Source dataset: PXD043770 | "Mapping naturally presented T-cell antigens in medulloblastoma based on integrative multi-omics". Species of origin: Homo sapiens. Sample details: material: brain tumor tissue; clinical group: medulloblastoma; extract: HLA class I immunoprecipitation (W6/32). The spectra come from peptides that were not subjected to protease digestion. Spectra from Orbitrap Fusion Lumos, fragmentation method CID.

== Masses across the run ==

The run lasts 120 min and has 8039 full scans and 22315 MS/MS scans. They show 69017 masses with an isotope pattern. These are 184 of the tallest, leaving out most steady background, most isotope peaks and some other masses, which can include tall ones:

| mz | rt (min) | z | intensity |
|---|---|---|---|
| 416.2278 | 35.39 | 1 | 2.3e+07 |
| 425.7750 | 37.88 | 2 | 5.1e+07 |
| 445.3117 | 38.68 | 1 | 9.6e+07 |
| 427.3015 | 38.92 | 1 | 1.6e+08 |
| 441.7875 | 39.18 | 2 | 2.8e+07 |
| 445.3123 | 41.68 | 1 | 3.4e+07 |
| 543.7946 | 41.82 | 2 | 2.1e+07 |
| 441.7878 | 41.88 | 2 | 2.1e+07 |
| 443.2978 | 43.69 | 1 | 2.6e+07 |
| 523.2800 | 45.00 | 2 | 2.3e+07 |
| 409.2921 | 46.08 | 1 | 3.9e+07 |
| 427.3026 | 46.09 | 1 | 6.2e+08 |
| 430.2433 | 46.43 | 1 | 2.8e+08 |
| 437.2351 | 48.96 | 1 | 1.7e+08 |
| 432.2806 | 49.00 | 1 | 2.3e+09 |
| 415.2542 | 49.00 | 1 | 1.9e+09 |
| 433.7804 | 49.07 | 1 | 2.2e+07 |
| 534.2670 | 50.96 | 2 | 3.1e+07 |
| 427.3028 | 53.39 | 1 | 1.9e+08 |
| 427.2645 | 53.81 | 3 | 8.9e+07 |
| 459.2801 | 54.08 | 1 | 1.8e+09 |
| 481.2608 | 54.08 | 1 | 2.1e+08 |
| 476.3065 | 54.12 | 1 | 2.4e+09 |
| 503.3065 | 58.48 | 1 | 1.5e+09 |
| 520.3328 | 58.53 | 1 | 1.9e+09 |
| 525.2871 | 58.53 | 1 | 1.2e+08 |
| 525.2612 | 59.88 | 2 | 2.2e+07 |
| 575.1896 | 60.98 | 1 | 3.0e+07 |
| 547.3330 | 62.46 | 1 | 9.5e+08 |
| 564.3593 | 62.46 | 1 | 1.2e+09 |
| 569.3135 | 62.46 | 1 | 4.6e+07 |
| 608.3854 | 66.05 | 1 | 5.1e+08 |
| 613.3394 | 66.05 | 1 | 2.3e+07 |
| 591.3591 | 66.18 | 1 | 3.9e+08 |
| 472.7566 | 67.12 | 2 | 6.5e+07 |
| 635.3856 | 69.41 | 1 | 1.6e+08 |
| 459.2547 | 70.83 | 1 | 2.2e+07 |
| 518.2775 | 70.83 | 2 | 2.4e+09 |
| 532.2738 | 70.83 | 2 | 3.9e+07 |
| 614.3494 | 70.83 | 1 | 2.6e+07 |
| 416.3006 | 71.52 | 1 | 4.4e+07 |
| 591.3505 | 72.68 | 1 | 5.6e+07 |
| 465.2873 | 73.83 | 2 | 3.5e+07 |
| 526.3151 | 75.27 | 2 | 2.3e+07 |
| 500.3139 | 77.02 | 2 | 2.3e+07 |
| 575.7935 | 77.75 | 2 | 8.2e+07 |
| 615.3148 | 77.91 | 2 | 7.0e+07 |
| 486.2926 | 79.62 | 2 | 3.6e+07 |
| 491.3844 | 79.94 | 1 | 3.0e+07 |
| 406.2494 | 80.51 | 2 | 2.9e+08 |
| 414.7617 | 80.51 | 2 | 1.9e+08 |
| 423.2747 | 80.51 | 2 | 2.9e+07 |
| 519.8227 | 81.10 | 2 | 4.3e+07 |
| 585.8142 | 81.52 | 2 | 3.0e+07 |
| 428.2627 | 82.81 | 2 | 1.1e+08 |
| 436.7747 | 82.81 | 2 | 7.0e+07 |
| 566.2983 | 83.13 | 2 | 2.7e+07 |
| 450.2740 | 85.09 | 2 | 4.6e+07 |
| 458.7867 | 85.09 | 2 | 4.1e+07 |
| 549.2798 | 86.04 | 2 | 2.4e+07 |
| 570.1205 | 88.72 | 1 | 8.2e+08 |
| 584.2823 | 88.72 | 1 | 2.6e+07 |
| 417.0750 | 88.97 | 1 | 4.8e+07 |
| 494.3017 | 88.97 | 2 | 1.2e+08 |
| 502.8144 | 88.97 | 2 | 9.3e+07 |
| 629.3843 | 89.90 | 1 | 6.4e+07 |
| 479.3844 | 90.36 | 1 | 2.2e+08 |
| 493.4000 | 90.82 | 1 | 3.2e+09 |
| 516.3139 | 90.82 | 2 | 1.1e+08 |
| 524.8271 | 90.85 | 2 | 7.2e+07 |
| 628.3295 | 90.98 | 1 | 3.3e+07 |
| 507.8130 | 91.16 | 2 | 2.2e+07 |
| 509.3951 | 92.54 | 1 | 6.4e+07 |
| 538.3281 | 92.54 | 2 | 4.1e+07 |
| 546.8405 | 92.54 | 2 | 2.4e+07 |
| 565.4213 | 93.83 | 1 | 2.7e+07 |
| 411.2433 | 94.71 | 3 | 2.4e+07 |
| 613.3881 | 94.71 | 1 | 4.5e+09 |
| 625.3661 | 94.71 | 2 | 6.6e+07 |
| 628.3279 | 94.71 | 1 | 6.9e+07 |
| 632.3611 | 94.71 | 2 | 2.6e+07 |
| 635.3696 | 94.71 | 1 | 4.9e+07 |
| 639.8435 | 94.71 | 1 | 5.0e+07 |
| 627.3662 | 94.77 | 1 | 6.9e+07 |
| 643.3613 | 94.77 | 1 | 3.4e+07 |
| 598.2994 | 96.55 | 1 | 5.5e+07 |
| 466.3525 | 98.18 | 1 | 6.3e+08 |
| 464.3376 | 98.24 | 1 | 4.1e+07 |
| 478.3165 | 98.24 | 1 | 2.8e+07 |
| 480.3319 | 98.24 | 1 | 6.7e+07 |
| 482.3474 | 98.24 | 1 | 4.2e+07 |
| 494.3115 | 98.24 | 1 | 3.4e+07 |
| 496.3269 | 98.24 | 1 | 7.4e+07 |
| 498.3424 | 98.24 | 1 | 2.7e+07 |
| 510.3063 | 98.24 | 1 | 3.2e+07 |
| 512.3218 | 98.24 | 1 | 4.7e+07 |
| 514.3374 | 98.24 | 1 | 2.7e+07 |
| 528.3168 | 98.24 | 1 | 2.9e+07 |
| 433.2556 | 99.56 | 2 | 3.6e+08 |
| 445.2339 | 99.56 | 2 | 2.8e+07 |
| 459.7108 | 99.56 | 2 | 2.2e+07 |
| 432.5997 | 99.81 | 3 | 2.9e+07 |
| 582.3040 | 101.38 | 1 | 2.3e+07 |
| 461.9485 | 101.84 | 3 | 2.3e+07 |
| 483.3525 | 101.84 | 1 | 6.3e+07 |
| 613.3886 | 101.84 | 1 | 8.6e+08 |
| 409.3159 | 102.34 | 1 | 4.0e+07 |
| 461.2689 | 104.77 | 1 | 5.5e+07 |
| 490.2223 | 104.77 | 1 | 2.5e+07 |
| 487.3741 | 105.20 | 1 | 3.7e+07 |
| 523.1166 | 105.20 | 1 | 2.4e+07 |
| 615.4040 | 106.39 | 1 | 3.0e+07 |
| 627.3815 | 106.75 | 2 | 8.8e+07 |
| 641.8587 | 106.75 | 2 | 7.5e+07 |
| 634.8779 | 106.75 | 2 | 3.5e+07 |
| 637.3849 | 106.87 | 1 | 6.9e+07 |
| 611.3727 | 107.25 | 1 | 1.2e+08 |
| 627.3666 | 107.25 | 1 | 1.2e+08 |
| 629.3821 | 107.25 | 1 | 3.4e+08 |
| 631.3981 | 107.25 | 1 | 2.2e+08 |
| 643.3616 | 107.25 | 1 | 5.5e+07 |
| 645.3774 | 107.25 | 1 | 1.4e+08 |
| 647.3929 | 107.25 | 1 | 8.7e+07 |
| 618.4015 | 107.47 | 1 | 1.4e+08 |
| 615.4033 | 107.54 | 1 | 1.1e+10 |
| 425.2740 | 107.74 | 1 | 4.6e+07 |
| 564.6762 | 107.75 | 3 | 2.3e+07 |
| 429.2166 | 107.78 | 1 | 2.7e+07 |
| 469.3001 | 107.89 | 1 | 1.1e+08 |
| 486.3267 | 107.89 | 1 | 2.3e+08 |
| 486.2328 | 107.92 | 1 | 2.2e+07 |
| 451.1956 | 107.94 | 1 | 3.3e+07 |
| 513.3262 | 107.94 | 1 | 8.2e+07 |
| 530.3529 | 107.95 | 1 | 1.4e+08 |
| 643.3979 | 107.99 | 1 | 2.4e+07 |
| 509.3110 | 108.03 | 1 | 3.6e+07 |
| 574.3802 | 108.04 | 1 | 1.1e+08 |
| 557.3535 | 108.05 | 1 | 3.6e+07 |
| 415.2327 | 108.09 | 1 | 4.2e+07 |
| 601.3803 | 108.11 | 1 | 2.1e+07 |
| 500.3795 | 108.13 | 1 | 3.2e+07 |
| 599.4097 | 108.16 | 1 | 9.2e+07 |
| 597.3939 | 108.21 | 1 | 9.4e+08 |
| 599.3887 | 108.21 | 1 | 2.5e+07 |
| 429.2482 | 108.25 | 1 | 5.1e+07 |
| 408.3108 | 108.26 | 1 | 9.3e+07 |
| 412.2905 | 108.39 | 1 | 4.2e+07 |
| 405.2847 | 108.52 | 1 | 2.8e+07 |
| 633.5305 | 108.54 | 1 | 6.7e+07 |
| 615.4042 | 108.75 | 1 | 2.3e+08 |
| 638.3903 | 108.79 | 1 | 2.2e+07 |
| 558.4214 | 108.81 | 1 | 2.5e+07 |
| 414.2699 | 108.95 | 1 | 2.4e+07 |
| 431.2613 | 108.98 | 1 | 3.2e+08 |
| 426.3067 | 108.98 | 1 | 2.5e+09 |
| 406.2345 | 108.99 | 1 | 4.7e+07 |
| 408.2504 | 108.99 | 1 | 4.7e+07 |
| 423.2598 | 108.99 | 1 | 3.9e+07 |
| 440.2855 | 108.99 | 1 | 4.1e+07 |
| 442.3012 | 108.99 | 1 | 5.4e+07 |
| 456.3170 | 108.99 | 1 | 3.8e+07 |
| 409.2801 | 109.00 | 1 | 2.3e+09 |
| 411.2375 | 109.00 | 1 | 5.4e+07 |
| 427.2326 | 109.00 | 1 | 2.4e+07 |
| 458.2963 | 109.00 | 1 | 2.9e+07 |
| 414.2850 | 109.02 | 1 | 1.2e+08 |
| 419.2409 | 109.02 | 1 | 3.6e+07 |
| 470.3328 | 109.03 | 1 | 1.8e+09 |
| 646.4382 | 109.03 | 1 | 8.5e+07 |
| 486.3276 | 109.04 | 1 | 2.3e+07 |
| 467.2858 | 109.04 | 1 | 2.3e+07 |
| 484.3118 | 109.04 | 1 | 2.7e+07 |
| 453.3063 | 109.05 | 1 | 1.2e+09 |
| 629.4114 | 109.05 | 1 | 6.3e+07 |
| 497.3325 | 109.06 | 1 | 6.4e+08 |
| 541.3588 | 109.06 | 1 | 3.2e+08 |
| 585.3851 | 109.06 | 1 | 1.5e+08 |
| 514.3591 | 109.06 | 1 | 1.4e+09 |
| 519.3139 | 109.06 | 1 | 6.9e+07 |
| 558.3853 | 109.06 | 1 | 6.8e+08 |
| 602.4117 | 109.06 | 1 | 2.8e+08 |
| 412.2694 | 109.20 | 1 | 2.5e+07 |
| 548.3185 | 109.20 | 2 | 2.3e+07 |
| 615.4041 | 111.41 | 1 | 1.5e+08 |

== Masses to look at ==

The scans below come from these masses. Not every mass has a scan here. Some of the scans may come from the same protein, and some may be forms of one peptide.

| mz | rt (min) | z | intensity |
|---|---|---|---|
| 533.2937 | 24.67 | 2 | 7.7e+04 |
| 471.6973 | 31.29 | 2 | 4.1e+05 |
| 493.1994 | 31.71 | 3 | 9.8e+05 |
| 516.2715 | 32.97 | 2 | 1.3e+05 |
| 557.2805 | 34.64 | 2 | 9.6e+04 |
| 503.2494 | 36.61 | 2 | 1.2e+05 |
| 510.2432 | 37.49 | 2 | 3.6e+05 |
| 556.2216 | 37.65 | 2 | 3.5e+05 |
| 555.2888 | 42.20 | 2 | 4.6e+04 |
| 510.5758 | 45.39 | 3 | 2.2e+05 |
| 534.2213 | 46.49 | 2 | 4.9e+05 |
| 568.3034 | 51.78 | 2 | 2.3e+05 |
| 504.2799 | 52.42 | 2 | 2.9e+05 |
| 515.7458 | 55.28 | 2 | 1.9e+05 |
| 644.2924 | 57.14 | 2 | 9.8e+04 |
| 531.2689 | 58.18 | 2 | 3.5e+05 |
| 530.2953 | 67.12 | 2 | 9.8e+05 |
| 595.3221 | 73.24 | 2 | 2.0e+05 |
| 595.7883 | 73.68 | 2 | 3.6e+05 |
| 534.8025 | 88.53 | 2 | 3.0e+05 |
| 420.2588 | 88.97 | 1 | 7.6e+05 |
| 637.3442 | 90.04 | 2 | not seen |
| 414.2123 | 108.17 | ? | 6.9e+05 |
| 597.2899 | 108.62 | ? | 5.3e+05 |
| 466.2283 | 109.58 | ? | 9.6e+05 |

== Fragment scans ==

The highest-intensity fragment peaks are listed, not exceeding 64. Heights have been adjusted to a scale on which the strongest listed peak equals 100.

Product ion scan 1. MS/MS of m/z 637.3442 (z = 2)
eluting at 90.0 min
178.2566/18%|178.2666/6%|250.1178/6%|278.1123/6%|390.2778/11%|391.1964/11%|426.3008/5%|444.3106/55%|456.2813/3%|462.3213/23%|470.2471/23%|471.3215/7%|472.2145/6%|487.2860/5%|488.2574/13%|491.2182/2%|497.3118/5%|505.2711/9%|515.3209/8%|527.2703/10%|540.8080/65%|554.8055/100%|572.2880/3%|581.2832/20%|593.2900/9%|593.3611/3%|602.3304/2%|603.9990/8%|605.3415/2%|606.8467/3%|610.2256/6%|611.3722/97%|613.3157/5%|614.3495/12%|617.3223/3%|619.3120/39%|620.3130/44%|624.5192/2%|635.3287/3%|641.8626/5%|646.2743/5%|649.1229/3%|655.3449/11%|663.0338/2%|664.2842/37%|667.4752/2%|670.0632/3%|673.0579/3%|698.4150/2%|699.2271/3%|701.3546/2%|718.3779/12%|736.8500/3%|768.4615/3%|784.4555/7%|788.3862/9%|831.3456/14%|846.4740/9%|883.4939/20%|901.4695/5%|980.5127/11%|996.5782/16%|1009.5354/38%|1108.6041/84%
Peptide: NYIDIVKYVF (0.99)
Protein: Polynucleotide 5'-hydroxyl-kinase NOL9 (NOL9, Q5SY16)
Peaks accounted for: 554.8055 b9^2, 1108.6041 b9, 619.3120 b5, 1009.5354 b8, 883.4939 y7, 996.5782 y8, 718.3779 b6, 391.1964 b3, 505.2711 b8^2, 846.4740 b7, 278.1123 b2, 250.1178 a2, 456.2813 DIVK internal, 768.4615 y6, 701.3546 b6-NH3

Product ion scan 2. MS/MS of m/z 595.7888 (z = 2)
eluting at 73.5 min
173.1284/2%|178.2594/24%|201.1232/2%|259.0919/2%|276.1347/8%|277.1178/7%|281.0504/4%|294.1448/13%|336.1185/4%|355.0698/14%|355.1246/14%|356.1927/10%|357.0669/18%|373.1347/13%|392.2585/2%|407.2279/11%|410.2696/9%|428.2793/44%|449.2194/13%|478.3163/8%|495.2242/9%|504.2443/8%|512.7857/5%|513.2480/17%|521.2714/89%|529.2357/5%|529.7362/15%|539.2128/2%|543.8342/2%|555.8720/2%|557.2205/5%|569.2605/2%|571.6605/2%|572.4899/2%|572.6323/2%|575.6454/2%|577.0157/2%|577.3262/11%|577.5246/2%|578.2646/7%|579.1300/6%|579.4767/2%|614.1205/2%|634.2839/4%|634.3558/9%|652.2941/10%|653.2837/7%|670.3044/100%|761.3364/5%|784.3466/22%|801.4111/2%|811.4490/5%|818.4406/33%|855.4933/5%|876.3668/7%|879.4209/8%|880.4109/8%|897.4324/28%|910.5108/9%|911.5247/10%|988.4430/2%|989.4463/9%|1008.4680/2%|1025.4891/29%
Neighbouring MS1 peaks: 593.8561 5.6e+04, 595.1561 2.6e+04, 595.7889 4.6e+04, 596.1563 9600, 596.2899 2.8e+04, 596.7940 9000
Peptide: EENPSLNIQF (0.99)
Protein: AP-3 complex subunit mu-1 (AP3M1, Q9Y2T2)
Peaks accounted for: 670.3044 b6, 521.2714 y4, 818.4406 y7, 1025.4891 b9, 897.4324 b8, 784.3466 b7, 355.1246 b3-H2O, 373.1347 b3, 294.1448 y2, 407.2279 y3, 652.2941 b6-H2O, 356.1927 NIQ internal, 634.3558 y5, 276.1347 y2-H2O, 880.4109 b8-NH3, 504.2443 y4-NH3, 879.4209 b8-H2O, 277.1178 y2-NH3, 653.2837 b6-NH3, 557.2205 b5, 259.0919 b2, 1008.4680 b9-NH3, 539.2128 b5-H2O, 801.4111 y7-NH3, 173.1284 SL-CO internal, 201.1232 SL internal

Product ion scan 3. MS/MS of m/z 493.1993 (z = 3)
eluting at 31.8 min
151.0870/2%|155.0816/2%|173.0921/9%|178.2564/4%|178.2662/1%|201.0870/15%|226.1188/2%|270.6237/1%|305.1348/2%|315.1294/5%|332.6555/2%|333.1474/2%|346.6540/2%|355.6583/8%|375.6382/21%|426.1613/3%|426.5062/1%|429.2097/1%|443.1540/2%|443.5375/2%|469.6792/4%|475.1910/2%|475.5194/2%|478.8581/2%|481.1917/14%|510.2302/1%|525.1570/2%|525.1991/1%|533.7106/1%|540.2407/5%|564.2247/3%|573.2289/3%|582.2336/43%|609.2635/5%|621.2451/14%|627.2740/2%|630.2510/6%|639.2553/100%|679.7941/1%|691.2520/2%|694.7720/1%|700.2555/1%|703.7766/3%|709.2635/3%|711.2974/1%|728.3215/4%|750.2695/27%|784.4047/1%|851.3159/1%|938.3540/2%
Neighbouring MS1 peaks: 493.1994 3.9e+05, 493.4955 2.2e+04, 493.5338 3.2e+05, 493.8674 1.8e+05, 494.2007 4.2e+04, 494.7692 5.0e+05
Peptide: no reliable match

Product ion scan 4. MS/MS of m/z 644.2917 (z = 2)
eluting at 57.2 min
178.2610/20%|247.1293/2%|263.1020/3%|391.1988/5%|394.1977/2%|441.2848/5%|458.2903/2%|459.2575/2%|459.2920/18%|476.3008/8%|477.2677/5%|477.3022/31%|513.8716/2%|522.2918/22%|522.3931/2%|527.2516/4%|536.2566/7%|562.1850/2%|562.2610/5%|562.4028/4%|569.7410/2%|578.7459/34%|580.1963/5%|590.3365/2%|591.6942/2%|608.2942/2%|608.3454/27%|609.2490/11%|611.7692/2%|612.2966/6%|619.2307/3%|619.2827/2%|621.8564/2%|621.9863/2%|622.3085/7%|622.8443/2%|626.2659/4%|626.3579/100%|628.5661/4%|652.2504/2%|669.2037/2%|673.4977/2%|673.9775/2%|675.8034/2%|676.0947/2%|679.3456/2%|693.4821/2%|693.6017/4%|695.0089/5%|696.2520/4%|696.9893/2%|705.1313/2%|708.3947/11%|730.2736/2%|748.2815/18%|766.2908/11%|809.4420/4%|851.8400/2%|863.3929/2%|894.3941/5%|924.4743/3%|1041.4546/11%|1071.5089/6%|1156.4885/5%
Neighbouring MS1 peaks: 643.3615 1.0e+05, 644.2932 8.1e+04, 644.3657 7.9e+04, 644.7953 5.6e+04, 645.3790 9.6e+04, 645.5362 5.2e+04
Peptide: SEM[Oxidation]DTSVKFDL (0.99)
Protein: Integrin alpha-V (ITGAV, P06756)
Peaks accounted for: 578.7459 b10^2, 522.2918 y4, 748.2815 b7-H2O, 708.3947 y6, 1041.4546 b9, 766.2908 b7, 536.2566 y9^2, 1071.5089 y9, 612.2966 p-CH4SO^2, 580.1963 b5, 1156.4885 b10, 894.3941 b8, 391.1988 KFD internal, 809.4420 y7, 527.2516 y9-H2O^2, 924.4743 y8, 394.1977 y3, 247.1293 y2, 562.1850 b5-H2O, 569.7410 b10-H2O^2

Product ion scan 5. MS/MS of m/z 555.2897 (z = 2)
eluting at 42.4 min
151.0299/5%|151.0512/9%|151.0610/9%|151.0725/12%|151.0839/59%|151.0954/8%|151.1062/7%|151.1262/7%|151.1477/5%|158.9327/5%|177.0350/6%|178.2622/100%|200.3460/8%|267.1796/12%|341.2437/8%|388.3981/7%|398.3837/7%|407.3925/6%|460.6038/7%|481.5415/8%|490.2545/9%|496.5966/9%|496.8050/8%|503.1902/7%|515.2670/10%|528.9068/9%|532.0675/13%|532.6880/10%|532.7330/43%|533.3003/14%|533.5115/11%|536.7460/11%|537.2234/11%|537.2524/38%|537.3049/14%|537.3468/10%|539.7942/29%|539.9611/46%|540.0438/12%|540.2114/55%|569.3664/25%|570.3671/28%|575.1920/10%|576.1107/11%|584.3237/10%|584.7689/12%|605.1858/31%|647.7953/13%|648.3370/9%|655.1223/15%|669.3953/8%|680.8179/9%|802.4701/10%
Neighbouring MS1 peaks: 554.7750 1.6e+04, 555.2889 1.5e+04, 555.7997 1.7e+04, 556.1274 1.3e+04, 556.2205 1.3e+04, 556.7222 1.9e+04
Peptide: none found

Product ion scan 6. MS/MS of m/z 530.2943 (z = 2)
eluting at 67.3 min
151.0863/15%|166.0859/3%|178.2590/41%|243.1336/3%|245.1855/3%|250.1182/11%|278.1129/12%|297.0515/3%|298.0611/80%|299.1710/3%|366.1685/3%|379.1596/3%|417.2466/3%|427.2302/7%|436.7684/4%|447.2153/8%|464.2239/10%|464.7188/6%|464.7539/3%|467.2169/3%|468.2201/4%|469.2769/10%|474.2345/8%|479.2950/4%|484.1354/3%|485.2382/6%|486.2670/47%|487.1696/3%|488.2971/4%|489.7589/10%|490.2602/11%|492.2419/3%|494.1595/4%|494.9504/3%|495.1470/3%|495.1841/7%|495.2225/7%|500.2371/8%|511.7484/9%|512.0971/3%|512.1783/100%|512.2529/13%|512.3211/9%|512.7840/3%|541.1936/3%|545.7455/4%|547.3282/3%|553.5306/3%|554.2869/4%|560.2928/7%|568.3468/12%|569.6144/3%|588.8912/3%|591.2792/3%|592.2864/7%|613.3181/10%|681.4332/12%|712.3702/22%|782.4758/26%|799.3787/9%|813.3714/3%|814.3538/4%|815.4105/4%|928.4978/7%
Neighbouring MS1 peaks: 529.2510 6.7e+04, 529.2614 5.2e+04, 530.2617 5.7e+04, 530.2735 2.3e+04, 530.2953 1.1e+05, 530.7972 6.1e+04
Peptide: NYTLVSHLI (0.99)
Protein: Methionine--tRNA ligase, cytoplasmic (MARS1, P56192)
Peaks accounted for: 782.4758 y7, 681.4332 y6, 278.1129 b2, 568.3468 y5, 250.1182 a2, 469.2769 y4, 474.2345 b4-H2O, 928.4978 b8, 815.4105 b7, 379.1596 b3, 492.2419 b4, 245.1855 y2, 464.7539 b8^2

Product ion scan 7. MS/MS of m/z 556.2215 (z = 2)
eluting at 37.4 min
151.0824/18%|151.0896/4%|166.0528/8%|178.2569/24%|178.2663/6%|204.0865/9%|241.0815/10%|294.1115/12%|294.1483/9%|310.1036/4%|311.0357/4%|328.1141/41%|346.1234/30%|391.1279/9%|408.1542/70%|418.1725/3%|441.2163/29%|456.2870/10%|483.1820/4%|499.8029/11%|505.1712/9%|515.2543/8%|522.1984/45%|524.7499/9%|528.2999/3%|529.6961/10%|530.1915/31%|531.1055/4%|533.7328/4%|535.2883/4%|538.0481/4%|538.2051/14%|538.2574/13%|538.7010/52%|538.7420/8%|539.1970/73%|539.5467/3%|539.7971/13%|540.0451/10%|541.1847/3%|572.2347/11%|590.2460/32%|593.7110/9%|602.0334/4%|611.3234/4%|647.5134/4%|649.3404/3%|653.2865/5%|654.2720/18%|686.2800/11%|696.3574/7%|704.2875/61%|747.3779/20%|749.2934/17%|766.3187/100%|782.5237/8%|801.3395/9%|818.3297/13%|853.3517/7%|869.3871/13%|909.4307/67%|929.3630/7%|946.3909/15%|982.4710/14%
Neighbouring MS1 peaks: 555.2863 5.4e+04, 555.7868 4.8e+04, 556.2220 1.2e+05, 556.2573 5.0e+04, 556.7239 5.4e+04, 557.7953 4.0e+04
Peptide: EESPFNNQM[Oxidation] (0.99)
Protein: Telomerase protein component 1 (TEP1, Q99973)
Peaks accounted for: 766.3187 y6, 408.1542 y3, 704.2875 b6, 522.1984 y4, 328.1141 b3-H2O, 590.2460 b5, 346.1234 b3, 749.2934 y6-NH3, 946.3909 b8, 818.3297 b7, 294.1115 y2, 572.2347 b5-H2O, 686.2800 b6-H2O, 241.0815 b2-H2O, 505.1712 y4-NH3, 391.1279 y3-NH3, 166.0528 y1, 853.3517 y7, 929.3630 b8-NH3

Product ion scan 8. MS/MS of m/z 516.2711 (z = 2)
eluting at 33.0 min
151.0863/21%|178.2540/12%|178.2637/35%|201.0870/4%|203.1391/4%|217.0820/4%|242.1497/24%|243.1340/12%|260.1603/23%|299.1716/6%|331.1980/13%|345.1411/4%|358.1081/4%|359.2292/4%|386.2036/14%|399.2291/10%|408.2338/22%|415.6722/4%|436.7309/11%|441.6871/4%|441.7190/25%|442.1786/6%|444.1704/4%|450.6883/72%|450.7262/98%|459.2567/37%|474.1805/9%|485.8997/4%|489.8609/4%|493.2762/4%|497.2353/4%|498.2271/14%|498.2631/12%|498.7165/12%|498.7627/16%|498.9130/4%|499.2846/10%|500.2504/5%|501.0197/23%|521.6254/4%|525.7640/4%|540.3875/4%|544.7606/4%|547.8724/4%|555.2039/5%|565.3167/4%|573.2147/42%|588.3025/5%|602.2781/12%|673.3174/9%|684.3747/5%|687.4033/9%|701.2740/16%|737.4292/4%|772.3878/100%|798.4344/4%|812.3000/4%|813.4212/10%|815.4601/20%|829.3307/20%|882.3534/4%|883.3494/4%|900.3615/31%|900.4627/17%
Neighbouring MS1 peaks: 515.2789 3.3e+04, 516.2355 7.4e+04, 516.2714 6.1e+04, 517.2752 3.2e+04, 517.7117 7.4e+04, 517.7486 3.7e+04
Peptide: SEQEKAVQL (0.99)
Protein: Protein 4.2 (EPB42, P16452)
Peaks accounted for: 772.3878 b7, 450.7262 b8^2, 441.7190 b8-H2O^2, 242.1497 y2-H2O, 260.1603 y2, 408.2338 y7^2, 815.4601 y7, 386.2036 QEK internal, 243.1340 y2-NH3, 602.2781 b5, 399.2291 y7-H2O^2, 687.4033 y6, 673.3174 b6, 474.1805 b4, 299.1716 AVQ internal, 217.0820 b2, 359.2292 y3, 345.1411 b3, 798.4344 y7-NH3

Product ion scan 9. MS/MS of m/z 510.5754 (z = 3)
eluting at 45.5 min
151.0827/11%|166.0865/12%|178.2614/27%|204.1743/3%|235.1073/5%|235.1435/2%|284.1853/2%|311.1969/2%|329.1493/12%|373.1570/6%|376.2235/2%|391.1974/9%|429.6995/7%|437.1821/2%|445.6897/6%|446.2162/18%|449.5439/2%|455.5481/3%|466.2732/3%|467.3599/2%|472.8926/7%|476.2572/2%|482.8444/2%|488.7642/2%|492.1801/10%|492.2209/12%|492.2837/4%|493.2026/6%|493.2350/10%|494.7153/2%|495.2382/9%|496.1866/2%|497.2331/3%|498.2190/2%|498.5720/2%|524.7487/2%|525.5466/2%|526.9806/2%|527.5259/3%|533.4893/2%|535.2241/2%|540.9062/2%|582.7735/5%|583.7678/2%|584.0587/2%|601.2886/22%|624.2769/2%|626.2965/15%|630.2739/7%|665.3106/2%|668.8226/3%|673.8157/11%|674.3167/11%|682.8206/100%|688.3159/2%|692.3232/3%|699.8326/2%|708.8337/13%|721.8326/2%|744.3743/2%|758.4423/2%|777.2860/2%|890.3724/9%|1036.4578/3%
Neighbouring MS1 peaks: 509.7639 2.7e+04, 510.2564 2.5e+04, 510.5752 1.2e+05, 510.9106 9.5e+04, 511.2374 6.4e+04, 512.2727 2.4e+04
Peptide: no confident match

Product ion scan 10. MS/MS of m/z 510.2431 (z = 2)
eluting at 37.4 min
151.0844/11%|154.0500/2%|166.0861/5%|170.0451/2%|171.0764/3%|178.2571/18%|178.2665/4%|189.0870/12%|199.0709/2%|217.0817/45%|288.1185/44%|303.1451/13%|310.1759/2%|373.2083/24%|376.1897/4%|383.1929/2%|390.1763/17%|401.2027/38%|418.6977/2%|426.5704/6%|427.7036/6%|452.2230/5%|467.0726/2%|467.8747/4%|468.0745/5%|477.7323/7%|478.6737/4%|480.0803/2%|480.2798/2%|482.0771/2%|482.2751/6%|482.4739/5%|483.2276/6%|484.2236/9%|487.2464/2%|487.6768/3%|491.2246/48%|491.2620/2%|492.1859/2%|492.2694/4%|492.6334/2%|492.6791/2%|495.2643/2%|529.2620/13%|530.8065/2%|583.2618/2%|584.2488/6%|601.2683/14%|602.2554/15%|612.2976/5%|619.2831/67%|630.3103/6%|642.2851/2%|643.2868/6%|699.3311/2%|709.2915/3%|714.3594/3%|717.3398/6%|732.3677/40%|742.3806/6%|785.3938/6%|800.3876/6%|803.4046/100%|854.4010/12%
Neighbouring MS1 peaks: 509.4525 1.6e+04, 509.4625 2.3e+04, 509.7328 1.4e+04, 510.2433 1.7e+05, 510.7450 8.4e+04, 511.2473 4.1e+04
Peptide: SEAIQTSHF (0.99)
Protein: Focadhesin (FOCAD, Q5VW36)
Peaks accounted for: 803.4046 y7, 619.2831 y5, 491.2246 y4, 217.0817 b2, 288.1185 b3, 732.3677 y6, 401.2027 b4, 373.2083 a4, 390.1763 y3, 602.2554 y5-NH3, 601.2683 y5-H2O, 529.2620 b5, 303.1451 y2, 189.0870 a2, 854.4010 b8, 785.3938 y7-H2O, 717.3398 b7, 630.3103 b6, 427.7036 b8^2, 612.2976 b6-H2O, 166.0861 y1, 714.3594 y6-H2O, 418.6977 b8-H2O^2, 383.1929 b4-H2O, 699.3311 b7-H2O, 199.0709 b2-H2O

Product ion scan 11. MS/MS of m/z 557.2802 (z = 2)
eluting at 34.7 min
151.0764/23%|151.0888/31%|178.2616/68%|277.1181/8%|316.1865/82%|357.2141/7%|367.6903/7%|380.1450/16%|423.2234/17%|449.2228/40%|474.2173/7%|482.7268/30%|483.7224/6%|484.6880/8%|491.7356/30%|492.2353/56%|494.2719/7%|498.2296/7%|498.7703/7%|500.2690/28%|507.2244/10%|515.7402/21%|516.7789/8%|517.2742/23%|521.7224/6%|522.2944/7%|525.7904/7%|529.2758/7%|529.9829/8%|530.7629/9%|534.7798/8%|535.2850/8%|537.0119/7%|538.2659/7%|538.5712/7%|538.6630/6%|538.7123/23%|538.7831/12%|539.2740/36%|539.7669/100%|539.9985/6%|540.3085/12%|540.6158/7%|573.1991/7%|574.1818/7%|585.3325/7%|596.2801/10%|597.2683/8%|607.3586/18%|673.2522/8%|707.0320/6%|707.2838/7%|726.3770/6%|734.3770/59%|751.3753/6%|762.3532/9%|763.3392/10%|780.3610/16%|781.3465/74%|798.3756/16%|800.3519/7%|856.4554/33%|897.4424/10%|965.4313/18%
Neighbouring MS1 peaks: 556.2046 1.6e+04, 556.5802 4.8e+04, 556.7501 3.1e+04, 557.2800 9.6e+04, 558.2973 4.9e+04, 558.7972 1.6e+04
Peptide: QEAREPSPSL (0.90)
Protein: Intermembrane lipid transfer protein VPS13A (VPS13A, Q96RL7)
Peaks accounted for: 316.1865 y3, 781.3465 b7-NH3, 856.4554 y8, 491.7356 b9^2, 482.7268 b9-H2O^2, 500.2690 y5, 965.4313 b9-NH3, 798.3756 b7, 780.3610 b7-H2O, 596.2801 b5-H2O, 597.2683 b5-NH3

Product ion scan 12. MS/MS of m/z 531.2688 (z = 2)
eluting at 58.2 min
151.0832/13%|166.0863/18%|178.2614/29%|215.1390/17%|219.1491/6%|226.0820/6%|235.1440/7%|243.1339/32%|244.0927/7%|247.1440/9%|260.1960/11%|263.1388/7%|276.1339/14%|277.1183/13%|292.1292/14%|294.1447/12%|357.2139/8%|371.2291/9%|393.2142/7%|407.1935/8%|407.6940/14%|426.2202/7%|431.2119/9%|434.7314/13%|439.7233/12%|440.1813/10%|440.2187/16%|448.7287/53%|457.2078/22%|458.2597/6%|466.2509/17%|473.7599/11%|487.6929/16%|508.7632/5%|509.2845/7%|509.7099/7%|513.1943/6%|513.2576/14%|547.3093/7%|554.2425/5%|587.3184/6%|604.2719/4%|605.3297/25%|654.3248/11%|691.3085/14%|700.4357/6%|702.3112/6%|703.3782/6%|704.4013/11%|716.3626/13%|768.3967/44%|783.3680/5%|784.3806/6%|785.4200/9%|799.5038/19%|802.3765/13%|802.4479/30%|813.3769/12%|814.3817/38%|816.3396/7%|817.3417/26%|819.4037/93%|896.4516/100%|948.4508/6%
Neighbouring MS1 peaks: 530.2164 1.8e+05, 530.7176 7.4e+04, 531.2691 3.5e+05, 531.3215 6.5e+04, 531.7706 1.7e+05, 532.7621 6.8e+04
Peptide: LEKSFYQF (0.99)
Protein: Exosome RNA helicase MTR4 (MTREX, P42285)
Peaks accounted for: 896.4516 b7, 819.4037 y6, 448.7287 b7^2, 768.3967 b6, 243.1339 b2, 605.3297 b5, 457.2078 y3, 166.0863 y1, 215.1390 a2, 440.2187 b7-NH3^2, 292.1292 YQ internal, 276.1339 y2-H2O, 691.3085 y5, 802.3765 y6-NH3, 277.1183 y2-NH3, 294.1447 y2, 439.7233 b7-H2O^2, 440.1813 y3-NH3, 371.2291 b3, 587.3184 b5-H2O, 948.4508 y7, 458.2597 b4, 604.2719 y4
Further peaks fit a co-eluting peptide: VYVQNVVKL, 2+, precursor 531.32. Ions: 260.1960 y2, 263.1388 b2, 700.4357 y6, 703.3782 b6, 799.5038 y7, 802.4479 b7

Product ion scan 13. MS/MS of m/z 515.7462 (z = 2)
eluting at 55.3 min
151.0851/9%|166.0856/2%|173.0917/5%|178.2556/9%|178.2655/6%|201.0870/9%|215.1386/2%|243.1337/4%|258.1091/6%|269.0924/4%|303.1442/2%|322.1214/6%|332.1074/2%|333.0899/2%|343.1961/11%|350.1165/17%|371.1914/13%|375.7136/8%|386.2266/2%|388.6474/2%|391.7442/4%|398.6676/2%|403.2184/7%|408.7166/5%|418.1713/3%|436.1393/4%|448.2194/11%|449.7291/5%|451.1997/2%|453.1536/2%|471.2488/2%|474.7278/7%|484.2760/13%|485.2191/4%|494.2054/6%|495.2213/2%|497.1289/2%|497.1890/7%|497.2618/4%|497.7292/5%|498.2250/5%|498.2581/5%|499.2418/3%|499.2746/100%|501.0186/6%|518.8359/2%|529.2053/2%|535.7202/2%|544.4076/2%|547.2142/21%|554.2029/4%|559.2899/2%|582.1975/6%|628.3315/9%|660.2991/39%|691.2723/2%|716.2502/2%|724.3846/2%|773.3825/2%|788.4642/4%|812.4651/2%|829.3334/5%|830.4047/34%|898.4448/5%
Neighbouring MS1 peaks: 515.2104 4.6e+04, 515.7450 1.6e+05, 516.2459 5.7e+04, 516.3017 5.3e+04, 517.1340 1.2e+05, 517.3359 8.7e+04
Peptide: AEGLIEDHF (0.99)
Protein: Endoplasmic reticulum aminopeptidase 1 (ERAP1, Q9NZ08)
Peaks accounted for: 660.2991 y5, 830.4047 y7, 547.2142 y4, 484.2760 b5, 371.1914 b4, 343.1961 a4, 201.0870 b2, 258.1091 b3, 173.0917 a2, 418.1713 y3, 773.3825 y6, 166.0856 y1, 303.1442 y2, 529.2053 y4-H2O, 495.2213 IEDH internal

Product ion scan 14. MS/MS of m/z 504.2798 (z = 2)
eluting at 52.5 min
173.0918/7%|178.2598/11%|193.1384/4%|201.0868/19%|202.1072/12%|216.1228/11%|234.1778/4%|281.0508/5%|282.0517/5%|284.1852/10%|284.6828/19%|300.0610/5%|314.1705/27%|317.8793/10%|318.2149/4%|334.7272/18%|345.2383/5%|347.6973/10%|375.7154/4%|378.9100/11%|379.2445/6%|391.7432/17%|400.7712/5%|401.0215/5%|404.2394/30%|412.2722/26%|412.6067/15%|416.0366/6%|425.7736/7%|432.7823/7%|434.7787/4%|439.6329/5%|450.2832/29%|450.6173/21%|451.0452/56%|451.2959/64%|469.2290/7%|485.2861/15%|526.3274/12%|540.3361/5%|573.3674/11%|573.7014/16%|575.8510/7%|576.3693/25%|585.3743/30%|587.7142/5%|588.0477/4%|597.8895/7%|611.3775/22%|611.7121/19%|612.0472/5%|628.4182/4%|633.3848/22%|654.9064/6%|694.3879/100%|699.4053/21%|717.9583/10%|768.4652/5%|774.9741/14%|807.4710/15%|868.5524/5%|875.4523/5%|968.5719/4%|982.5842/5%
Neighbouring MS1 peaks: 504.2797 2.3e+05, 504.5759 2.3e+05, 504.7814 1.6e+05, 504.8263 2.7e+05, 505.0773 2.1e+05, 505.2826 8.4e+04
Peptide: AELPASVHAL (0.60)
Protein: Flotillin-2 (FLOT2, Q14254), if the peptide is right
Peaks accounted for: 694.3879 y7, 404.2394 y8^2, 314.1705 b3, 201.0868 b2, 807.4710 y8, 347.6973 y7^2, 173.0918 a2

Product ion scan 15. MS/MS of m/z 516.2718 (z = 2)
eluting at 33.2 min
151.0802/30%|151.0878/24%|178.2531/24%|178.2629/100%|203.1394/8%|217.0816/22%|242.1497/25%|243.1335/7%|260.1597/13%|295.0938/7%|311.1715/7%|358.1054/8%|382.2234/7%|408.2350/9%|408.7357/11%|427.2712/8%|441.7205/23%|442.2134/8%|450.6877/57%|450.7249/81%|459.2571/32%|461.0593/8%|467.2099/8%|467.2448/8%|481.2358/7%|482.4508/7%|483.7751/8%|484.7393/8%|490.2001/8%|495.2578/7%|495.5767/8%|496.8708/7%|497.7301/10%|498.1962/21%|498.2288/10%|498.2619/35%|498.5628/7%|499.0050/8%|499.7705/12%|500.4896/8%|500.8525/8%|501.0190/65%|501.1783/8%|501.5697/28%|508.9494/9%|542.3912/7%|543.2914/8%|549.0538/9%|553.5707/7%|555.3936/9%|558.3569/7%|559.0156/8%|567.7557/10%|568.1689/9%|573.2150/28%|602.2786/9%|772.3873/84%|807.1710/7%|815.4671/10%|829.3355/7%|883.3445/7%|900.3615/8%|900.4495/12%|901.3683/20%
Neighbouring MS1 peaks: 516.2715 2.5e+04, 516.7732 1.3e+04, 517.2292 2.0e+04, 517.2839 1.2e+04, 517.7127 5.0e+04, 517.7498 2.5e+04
The same precursor as scan 8 and at about the same time. The peaks in common include scan 8's b2, b5, b7, b8^2, y2, y7 and y7^2.
Peptide: SEQEKAVQL (0.98)
Protein: Protein 4.2 (EPB42, P16452)
Peaks accounted for: 772.3873 b7, 450.7249 b8^2, 242.1497 y2-H2O, 441.7205 b8-H2O^2, 217.0816 b2, 260.1597 y2, 900.4495 b8, 815.4671 y7, 408.2350 y7^2, 602.2786 b5, 442.2134 b8-NH3^2, 243.1335 y2-NH3, 558.3569 y5

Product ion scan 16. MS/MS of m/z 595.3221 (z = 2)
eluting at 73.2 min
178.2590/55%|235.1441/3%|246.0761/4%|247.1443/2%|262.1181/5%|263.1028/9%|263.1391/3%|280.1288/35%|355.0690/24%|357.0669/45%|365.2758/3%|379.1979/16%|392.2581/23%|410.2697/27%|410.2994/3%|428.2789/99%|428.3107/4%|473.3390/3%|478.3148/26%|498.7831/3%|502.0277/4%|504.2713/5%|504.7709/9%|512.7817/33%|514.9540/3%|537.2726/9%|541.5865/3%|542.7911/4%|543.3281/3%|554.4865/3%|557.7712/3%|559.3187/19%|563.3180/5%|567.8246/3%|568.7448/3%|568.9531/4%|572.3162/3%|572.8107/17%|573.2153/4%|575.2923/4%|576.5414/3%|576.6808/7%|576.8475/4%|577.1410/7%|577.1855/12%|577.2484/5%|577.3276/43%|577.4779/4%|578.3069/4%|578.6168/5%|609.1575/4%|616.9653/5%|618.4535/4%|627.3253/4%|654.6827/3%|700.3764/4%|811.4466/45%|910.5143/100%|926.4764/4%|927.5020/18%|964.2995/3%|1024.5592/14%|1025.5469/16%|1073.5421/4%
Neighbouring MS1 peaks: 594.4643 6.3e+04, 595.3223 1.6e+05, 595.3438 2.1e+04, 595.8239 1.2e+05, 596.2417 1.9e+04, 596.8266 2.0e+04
Peptide: VYNIHLAVNF (0.99)
Protein: Large ribosomal subunit protein uL1 (RPL10A, P62906)
Peaks accounted for: 910.5143 b8, 811.4466 b7, 280.1288 y2, 512.7817 b9^2, 927.5020 y8, 379.1979 y3, 1024.5592 b9, 263.1028 y2-NH3, 537.2726 y9-NH3^2, 262.1181 y2-H2O, 563.3180 y5, 504.2713 b9-NH3^2, 700.3764 y6, 1073.5421 y9-NH3, 627.3253 b5, 235.1441 a2, 263.1391 b2

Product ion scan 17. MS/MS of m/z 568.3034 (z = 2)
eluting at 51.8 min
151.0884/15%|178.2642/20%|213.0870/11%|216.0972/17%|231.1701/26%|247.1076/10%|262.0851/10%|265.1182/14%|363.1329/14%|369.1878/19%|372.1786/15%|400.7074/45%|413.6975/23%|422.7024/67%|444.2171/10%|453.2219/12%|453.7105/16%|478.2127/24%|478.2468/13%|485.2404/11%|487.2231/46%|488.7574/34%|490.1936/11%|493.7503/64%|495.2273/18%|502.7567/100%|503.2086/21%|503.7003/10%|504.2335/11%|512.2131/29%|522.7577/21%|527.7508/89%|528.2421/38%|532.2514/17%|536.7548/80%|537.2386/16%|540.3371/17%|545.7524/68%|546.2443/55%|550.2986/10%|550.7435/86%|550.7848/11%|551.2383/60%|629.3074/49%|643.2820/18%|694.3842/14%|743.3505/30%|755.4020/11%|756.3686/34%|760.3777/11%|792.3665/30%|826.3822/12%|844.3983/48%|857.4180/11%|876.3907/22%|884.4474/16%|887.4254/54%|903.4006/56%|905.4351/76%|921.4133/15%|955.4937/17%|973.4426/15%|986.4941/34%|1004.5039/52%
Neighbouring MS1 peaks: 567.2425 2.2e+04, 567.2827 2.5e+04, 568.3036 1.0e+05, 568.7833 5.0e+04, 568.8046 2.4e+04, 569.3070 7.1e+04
Peptide: EEQYNKIVI (0.80)
Protein: Exosome RNA helicase MTR4 (MTREX, P42285), if the peptide is right
Peaks accounted for: 502.7567 b8^2, 905.4351 b7, 493.7503 b8-H2O^2, 887.4254 b7-H2O, 1004.5039 b8, 986.4941 b8-H2O, 231.1701 y2, 453.2219 b7^2, 444.2171 b7-H2O^2

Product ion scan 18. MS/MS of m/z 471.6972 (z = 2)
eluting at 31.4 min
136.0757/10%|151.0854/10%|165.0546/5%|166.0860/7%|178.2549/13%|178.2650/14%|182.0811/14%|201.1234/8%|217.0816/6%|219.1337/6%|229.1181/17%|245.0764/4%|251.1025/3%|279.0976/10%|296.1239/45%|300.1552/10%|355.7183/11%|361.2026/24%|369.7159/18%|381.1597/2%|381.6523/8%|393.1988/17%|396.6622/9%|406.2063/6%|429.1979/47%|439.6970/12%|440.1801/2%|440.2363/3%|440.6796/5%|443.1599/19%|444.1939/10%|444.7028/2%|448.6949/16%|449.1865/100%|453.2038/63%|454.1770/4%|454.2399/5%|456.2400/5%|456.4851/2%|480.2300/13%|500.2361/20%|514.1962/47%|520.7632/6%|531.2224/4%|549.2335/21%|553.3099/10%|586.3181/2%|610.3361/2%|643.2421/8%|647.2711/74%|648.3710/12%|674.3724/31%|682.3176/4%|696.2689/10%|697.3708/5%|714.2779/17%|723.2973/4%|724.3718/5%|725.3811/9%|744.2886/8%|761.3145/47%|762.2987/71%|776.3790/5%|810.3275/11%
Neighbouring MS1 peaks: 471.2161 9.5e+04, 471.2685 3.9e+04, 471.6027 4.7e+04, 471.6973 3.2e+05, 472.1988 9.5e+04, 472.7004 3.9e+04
Peptide: VEAEAM[Oxidation]NY (0.99)
Protein: Nucleophosmin (NPM1, P06748)
Peaks accounted for: 647.2711 b6, 514.1962 y4, 761.3145 b7, 429.1979 b4, 296.1239 y2, 500.2361 b5, 443.1599 y3, 714.2779 y6, 229.1181 b2, 182.0811 y1, 439.6970 p-CH4SO^2, 279.0976 y2-NH3, 136.0757 imm. Y, 696.2689 y6-H2O, 300.1552 b3, 744.2886 b7-NH3, 643.2421 y5, 201.1234 a2

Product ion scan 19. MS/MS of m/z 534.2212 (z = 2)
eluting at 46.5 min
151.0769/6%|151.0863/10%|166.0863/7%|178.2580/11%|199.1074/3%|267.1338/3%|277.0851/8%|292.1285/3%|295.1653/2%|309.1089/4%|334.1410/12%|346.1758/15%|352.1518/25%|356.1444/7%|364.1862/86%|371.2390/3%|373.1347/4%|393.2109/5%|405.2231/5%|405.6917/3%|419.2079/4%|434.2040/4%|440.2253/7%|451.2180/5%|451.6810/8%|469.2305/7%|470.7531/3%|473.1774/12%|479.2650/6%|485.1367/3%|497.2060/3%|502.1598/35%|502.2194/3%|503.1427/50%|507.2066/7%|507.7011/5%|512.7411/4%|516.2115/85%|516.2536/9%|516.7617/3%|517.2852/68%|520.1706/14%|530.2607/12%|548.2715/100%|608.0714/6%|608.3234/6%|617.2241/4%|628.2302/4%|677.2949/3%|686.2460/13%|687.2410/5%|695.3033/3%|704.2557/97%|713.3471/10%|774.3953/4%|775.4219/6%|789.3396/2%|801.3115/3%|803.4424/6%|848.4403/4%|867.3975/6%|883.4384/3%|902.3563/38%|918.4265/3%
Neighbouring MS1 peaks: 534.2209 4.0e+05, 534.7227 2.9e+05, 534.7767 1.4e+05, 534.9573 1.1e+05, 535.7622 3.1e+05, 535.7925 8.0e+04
Peptide: QDEM[Oxidation]PSPTF (0.99)
Protein: Apolipoprotein C-II (APOC2, P02655)
Peaks accounted for: 548.2715 y5, 704.2557 b6, 364.1862 y3, 503.1427 b4-NH3, 902.3563 b8, 502.1598 b4-H2O, 346.1758 y3-H2O, 520.1706 b4, 686.2460 b6-H2O, 530.2607 y5-H2O, 277.0851 EM[Oxidation] internal, 166.0863 y1, 451.2180 y4, 373.1347 b3, 617.2241 b5, 199.1074 PT internal, 677.2949 y6-H2O, 267.1338 y2, 801.3115 b7, 695.3033 y6, 502.2194 p-CH4SO^2

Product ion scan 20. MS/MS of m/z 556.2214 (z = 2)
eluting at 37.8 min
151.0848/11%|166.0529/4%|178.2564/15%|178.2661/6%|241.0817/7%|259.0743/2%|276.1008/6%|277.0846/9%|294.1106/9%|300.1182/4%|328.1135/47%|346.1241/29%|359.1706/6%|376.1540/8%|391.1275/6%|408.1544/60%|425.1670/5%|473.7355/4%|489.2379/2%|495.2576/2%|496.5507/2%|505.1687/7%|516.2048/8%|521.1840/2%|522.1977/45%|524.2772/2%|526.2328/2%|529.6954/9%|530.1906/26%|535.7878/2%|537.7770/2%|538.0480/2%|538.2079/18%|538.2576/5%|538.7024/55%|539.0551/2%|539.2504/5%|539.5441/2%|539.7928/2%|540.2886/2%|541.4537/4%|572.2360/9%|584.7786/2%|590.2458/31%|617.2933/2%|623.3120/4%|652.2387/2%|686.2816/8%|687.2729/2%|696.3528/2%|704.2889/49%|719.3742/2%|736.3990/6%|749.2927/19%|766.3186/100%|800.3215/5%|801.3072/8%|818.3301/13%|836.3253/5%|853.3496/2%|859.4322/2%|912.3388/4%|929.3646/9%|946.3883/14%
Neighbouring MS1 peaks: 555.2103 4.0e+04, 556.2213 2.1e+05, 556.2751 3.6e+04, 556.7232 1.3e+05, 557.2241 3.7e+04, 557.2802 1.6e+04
The same precursor as scan 7 and at about the same time. Recurring here: that scan's b7, b8, y1, y2, y3, y4, y6 and y7.
Peptide: EESPFNNQM[Oxidation] (0.99)
Protein: Telomerase protein component 1 (TEP1, Q99973)
Peaks accounted for: 766.3186 y6, 408.1544 y3, 704.2889 b6, 328.1135 b3-H2O, 522.1977 y4, 590.2458 b5, 346.1241 b3, 749.2927 y6-NH3, 946.3883 b8, 818.3301 b7, 294.1106 y2, 572.2360 b5-H2O, 929.3646 b8-NH3, 277.0846 y2-NH3, 801.3072 b7-NH3, 686.2816 b6-H2O, 505.1687 y4-NH3, 241.0817 b2-H2O, 359.1706 PFN internal, 391.1275 y3-NH3, 276.1008 y2-H2O, 800.3215 b7-H2O, 425.1670 b4-H2O, 836.3253 y7-NH3, 166.0529 y1, 853.3496 y7, 652.2387 y5-NH3

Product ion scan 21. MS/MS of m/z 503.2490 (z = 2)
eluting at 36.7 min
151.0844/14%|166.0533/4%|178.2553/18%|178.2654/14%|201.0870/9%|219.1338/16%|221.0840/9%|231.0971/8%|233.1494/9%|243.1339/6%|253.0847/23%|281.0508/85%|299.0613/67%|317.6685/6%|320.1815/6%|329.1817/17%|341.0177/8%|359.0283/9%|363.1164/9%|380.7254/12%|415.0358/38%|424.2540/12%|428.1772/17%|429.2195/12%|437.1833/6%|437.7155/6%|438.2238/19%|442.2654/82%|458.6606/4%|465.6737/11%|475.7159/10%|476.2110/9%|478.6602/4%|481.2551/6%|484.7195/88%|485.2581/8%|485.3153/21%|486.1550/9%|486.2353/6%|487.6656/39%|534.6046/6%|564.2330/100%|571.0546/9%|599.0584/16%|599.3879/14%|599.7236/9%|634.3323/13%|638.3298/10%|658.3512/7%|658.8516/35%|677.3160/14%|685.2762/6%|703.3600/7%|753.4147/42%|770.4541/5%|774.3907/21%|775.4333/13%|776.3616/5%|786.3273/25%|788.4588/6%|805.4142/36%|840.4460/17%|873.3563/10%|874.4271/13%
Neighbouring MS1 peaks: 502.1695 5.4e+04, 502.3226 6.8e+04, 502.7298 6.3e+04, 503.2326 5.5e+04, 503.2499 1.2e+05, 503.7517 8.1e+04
Peptide: AEKIPDVSM[Oxidation] (0.99)
Protein: Dual specificity testis-specific protein kinase 2 (TESK2, Q96S53)
Peaks accounted for: 564.2330 y5, 442.2654 b4, 753.4147 b7, 805.4142 y7, 253.0847 y2, 329.1817 b3, 840.4460 b8, 677.3160 y6, 424.2540 b4-H2O, 201.0870 b2, 166.0533 y1

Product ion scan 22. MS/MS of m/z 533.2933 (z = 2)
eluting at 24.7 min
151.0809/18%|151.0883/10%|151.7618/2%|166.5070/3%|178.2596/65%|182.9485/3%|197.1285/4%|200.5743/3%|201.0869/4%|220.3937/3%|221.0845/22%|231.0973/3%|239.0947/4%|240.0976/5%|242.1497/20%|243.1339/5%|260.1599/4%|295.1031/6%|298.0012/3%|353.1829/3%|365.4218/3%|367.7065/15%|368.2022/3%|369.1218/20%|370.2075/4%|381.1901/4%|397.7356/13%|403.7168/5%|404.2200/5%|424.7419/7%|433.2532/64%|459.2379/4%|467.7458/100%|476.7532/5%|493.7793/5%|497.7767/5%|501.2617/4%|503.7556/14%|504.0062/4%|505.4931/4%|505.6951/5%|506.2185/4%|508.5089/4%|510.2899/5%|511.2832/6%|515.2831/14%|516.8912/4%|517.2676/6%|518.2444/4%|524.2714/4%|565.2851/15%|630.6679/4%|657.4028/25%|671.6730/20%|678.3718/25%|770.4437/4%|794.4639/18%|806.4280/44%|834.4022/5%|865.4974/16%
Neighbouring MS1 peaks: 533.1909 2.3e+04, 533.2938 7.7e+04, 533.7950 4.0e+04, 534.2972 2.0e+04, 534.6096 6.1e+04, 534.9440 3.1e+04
Peptide: AEAHRIQQI (0.99)
Protein: Flotillin-2 (FLOT2, Q14254)
Peaks accounted for: 467.7458 b8^2, 433.2532 y7^2, 806.4280 b7, 678.3718 b6, 657.4028 y5, 242.1497 y2-H2O, 794.4639 y6, 865.4974 y7, 565.2851 b5, 397.7356 y6^2, 424.7419 y7-NH3^2, 497.7767 y8^2, 403.7168 b7^2, 243.1339 y2-NH3, 260.1599 y2, 201.0869 b2, 370.2075 y3-H2O, 459.2379 b8-NH3^2

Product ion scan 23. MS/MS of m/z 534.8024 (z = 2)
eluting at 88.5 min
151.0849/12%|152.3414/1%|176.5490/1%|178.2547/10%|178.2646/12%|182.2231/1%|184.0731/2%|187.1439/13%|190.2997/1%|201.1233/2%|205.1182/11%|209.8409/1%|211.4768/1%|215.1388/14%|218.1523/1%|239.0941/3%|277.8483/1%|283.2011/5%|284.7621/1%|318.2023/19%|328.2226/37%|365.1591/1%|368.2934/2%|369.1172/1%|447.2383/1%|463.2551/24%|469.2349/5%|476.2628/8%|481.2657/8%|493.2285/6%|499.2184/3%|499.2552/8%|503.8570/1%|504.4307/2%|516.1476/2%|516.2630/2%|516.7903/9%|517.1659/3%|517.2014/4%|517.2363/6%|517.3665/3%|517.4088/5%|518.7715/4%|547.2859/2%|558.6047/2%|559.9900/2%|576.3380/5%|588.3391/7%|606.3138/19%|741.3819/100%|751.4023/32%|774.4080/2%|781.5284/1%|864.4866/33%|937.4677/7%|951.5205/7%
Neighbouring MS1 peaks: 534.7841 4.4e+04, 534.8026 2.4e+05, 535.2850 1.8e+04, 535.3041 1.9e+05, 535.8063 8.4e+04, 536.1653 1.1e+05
Peptide: TLIPYYISV (0.99)
Protein: Multimerin-1 (MMRN1, Q13201)
Peaks accounted for: 741.3819 y6, 328.2226 b3, 864.4866 b7, 751.4023 b6, 463.2551 y4-H2O, 318.2023 y3, 215.1388 b2, 187.1439 a2, 205.1182 y2, 481.2657 y4, 951.5205 b8, 588.3391 b5, 201.1233 IS internal

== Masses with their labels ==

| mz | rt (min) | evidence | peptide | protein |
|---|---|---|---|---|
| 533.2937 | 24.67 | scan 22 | AEAHRIQQI | FLOT2 |
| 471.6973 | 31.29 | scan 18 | VEAEAM[Oxidation]NY | NPM1 |
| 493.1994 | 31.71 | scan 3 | no label | - |
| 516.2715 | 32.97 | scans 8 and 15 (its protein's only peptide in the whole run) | SEQEKAVQL | EPB42 (rests on one peptide) |
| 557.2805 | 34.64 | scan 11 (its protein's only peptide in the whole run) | QEAREPSPSL | VPS13A (rests on one peptide) |
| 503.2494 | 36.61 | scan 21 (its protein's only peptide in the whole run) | AEKIPDVSM[Oxidation] | TESK2 (rests on one peptide) |
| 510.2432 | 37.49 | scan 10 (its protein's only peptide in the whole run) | SEAIQTSHF | FOCAD (rests on one peptide) |
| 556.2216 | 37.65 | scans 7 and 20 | EESPFNNQM[Oxidation] | TEP1 |
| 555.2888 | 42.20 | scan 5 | no label | - |
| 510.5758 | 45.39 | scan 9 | no label | - |
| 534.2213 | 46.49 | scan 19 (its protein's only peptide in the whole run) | QDEM[Oxidation]PSPTF | APOC2 (rests on one peptide) |
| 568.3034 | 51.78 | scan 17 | EEQYNKIVI (uncertain) | MTREX, if the peptide is right |
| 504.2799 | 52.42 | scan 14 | AELPASVHAL (uncertain) | FLOT2, if the peptide is right |
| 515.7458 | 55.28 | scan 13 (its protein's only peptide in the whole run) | AEGLIEDHF | ERAP1 (rests on one peptide) |
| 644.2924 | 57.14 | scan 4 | SEM[Oxidation]DTSVKFDL | ITGAV |
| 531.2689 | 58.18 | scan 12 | LEKSFYQF | MTREX |
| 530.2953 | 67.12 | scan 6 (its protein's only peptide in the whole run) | NYTLVSHLI | MARS1 (rests on one peptide) |
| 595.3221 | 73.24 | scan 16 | VYNIHLAVNF | RPL10A |
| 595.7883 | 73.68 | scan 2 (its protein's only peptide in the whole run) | EENPSLNIQF | AP3M1 (rests on one peptide) |
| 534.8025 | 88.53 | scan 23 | TLIPYYISV | MMRN1 |
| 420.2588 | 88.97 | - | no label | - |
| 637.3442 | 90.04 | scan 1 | NYIDIVKYVF | NOL9 |
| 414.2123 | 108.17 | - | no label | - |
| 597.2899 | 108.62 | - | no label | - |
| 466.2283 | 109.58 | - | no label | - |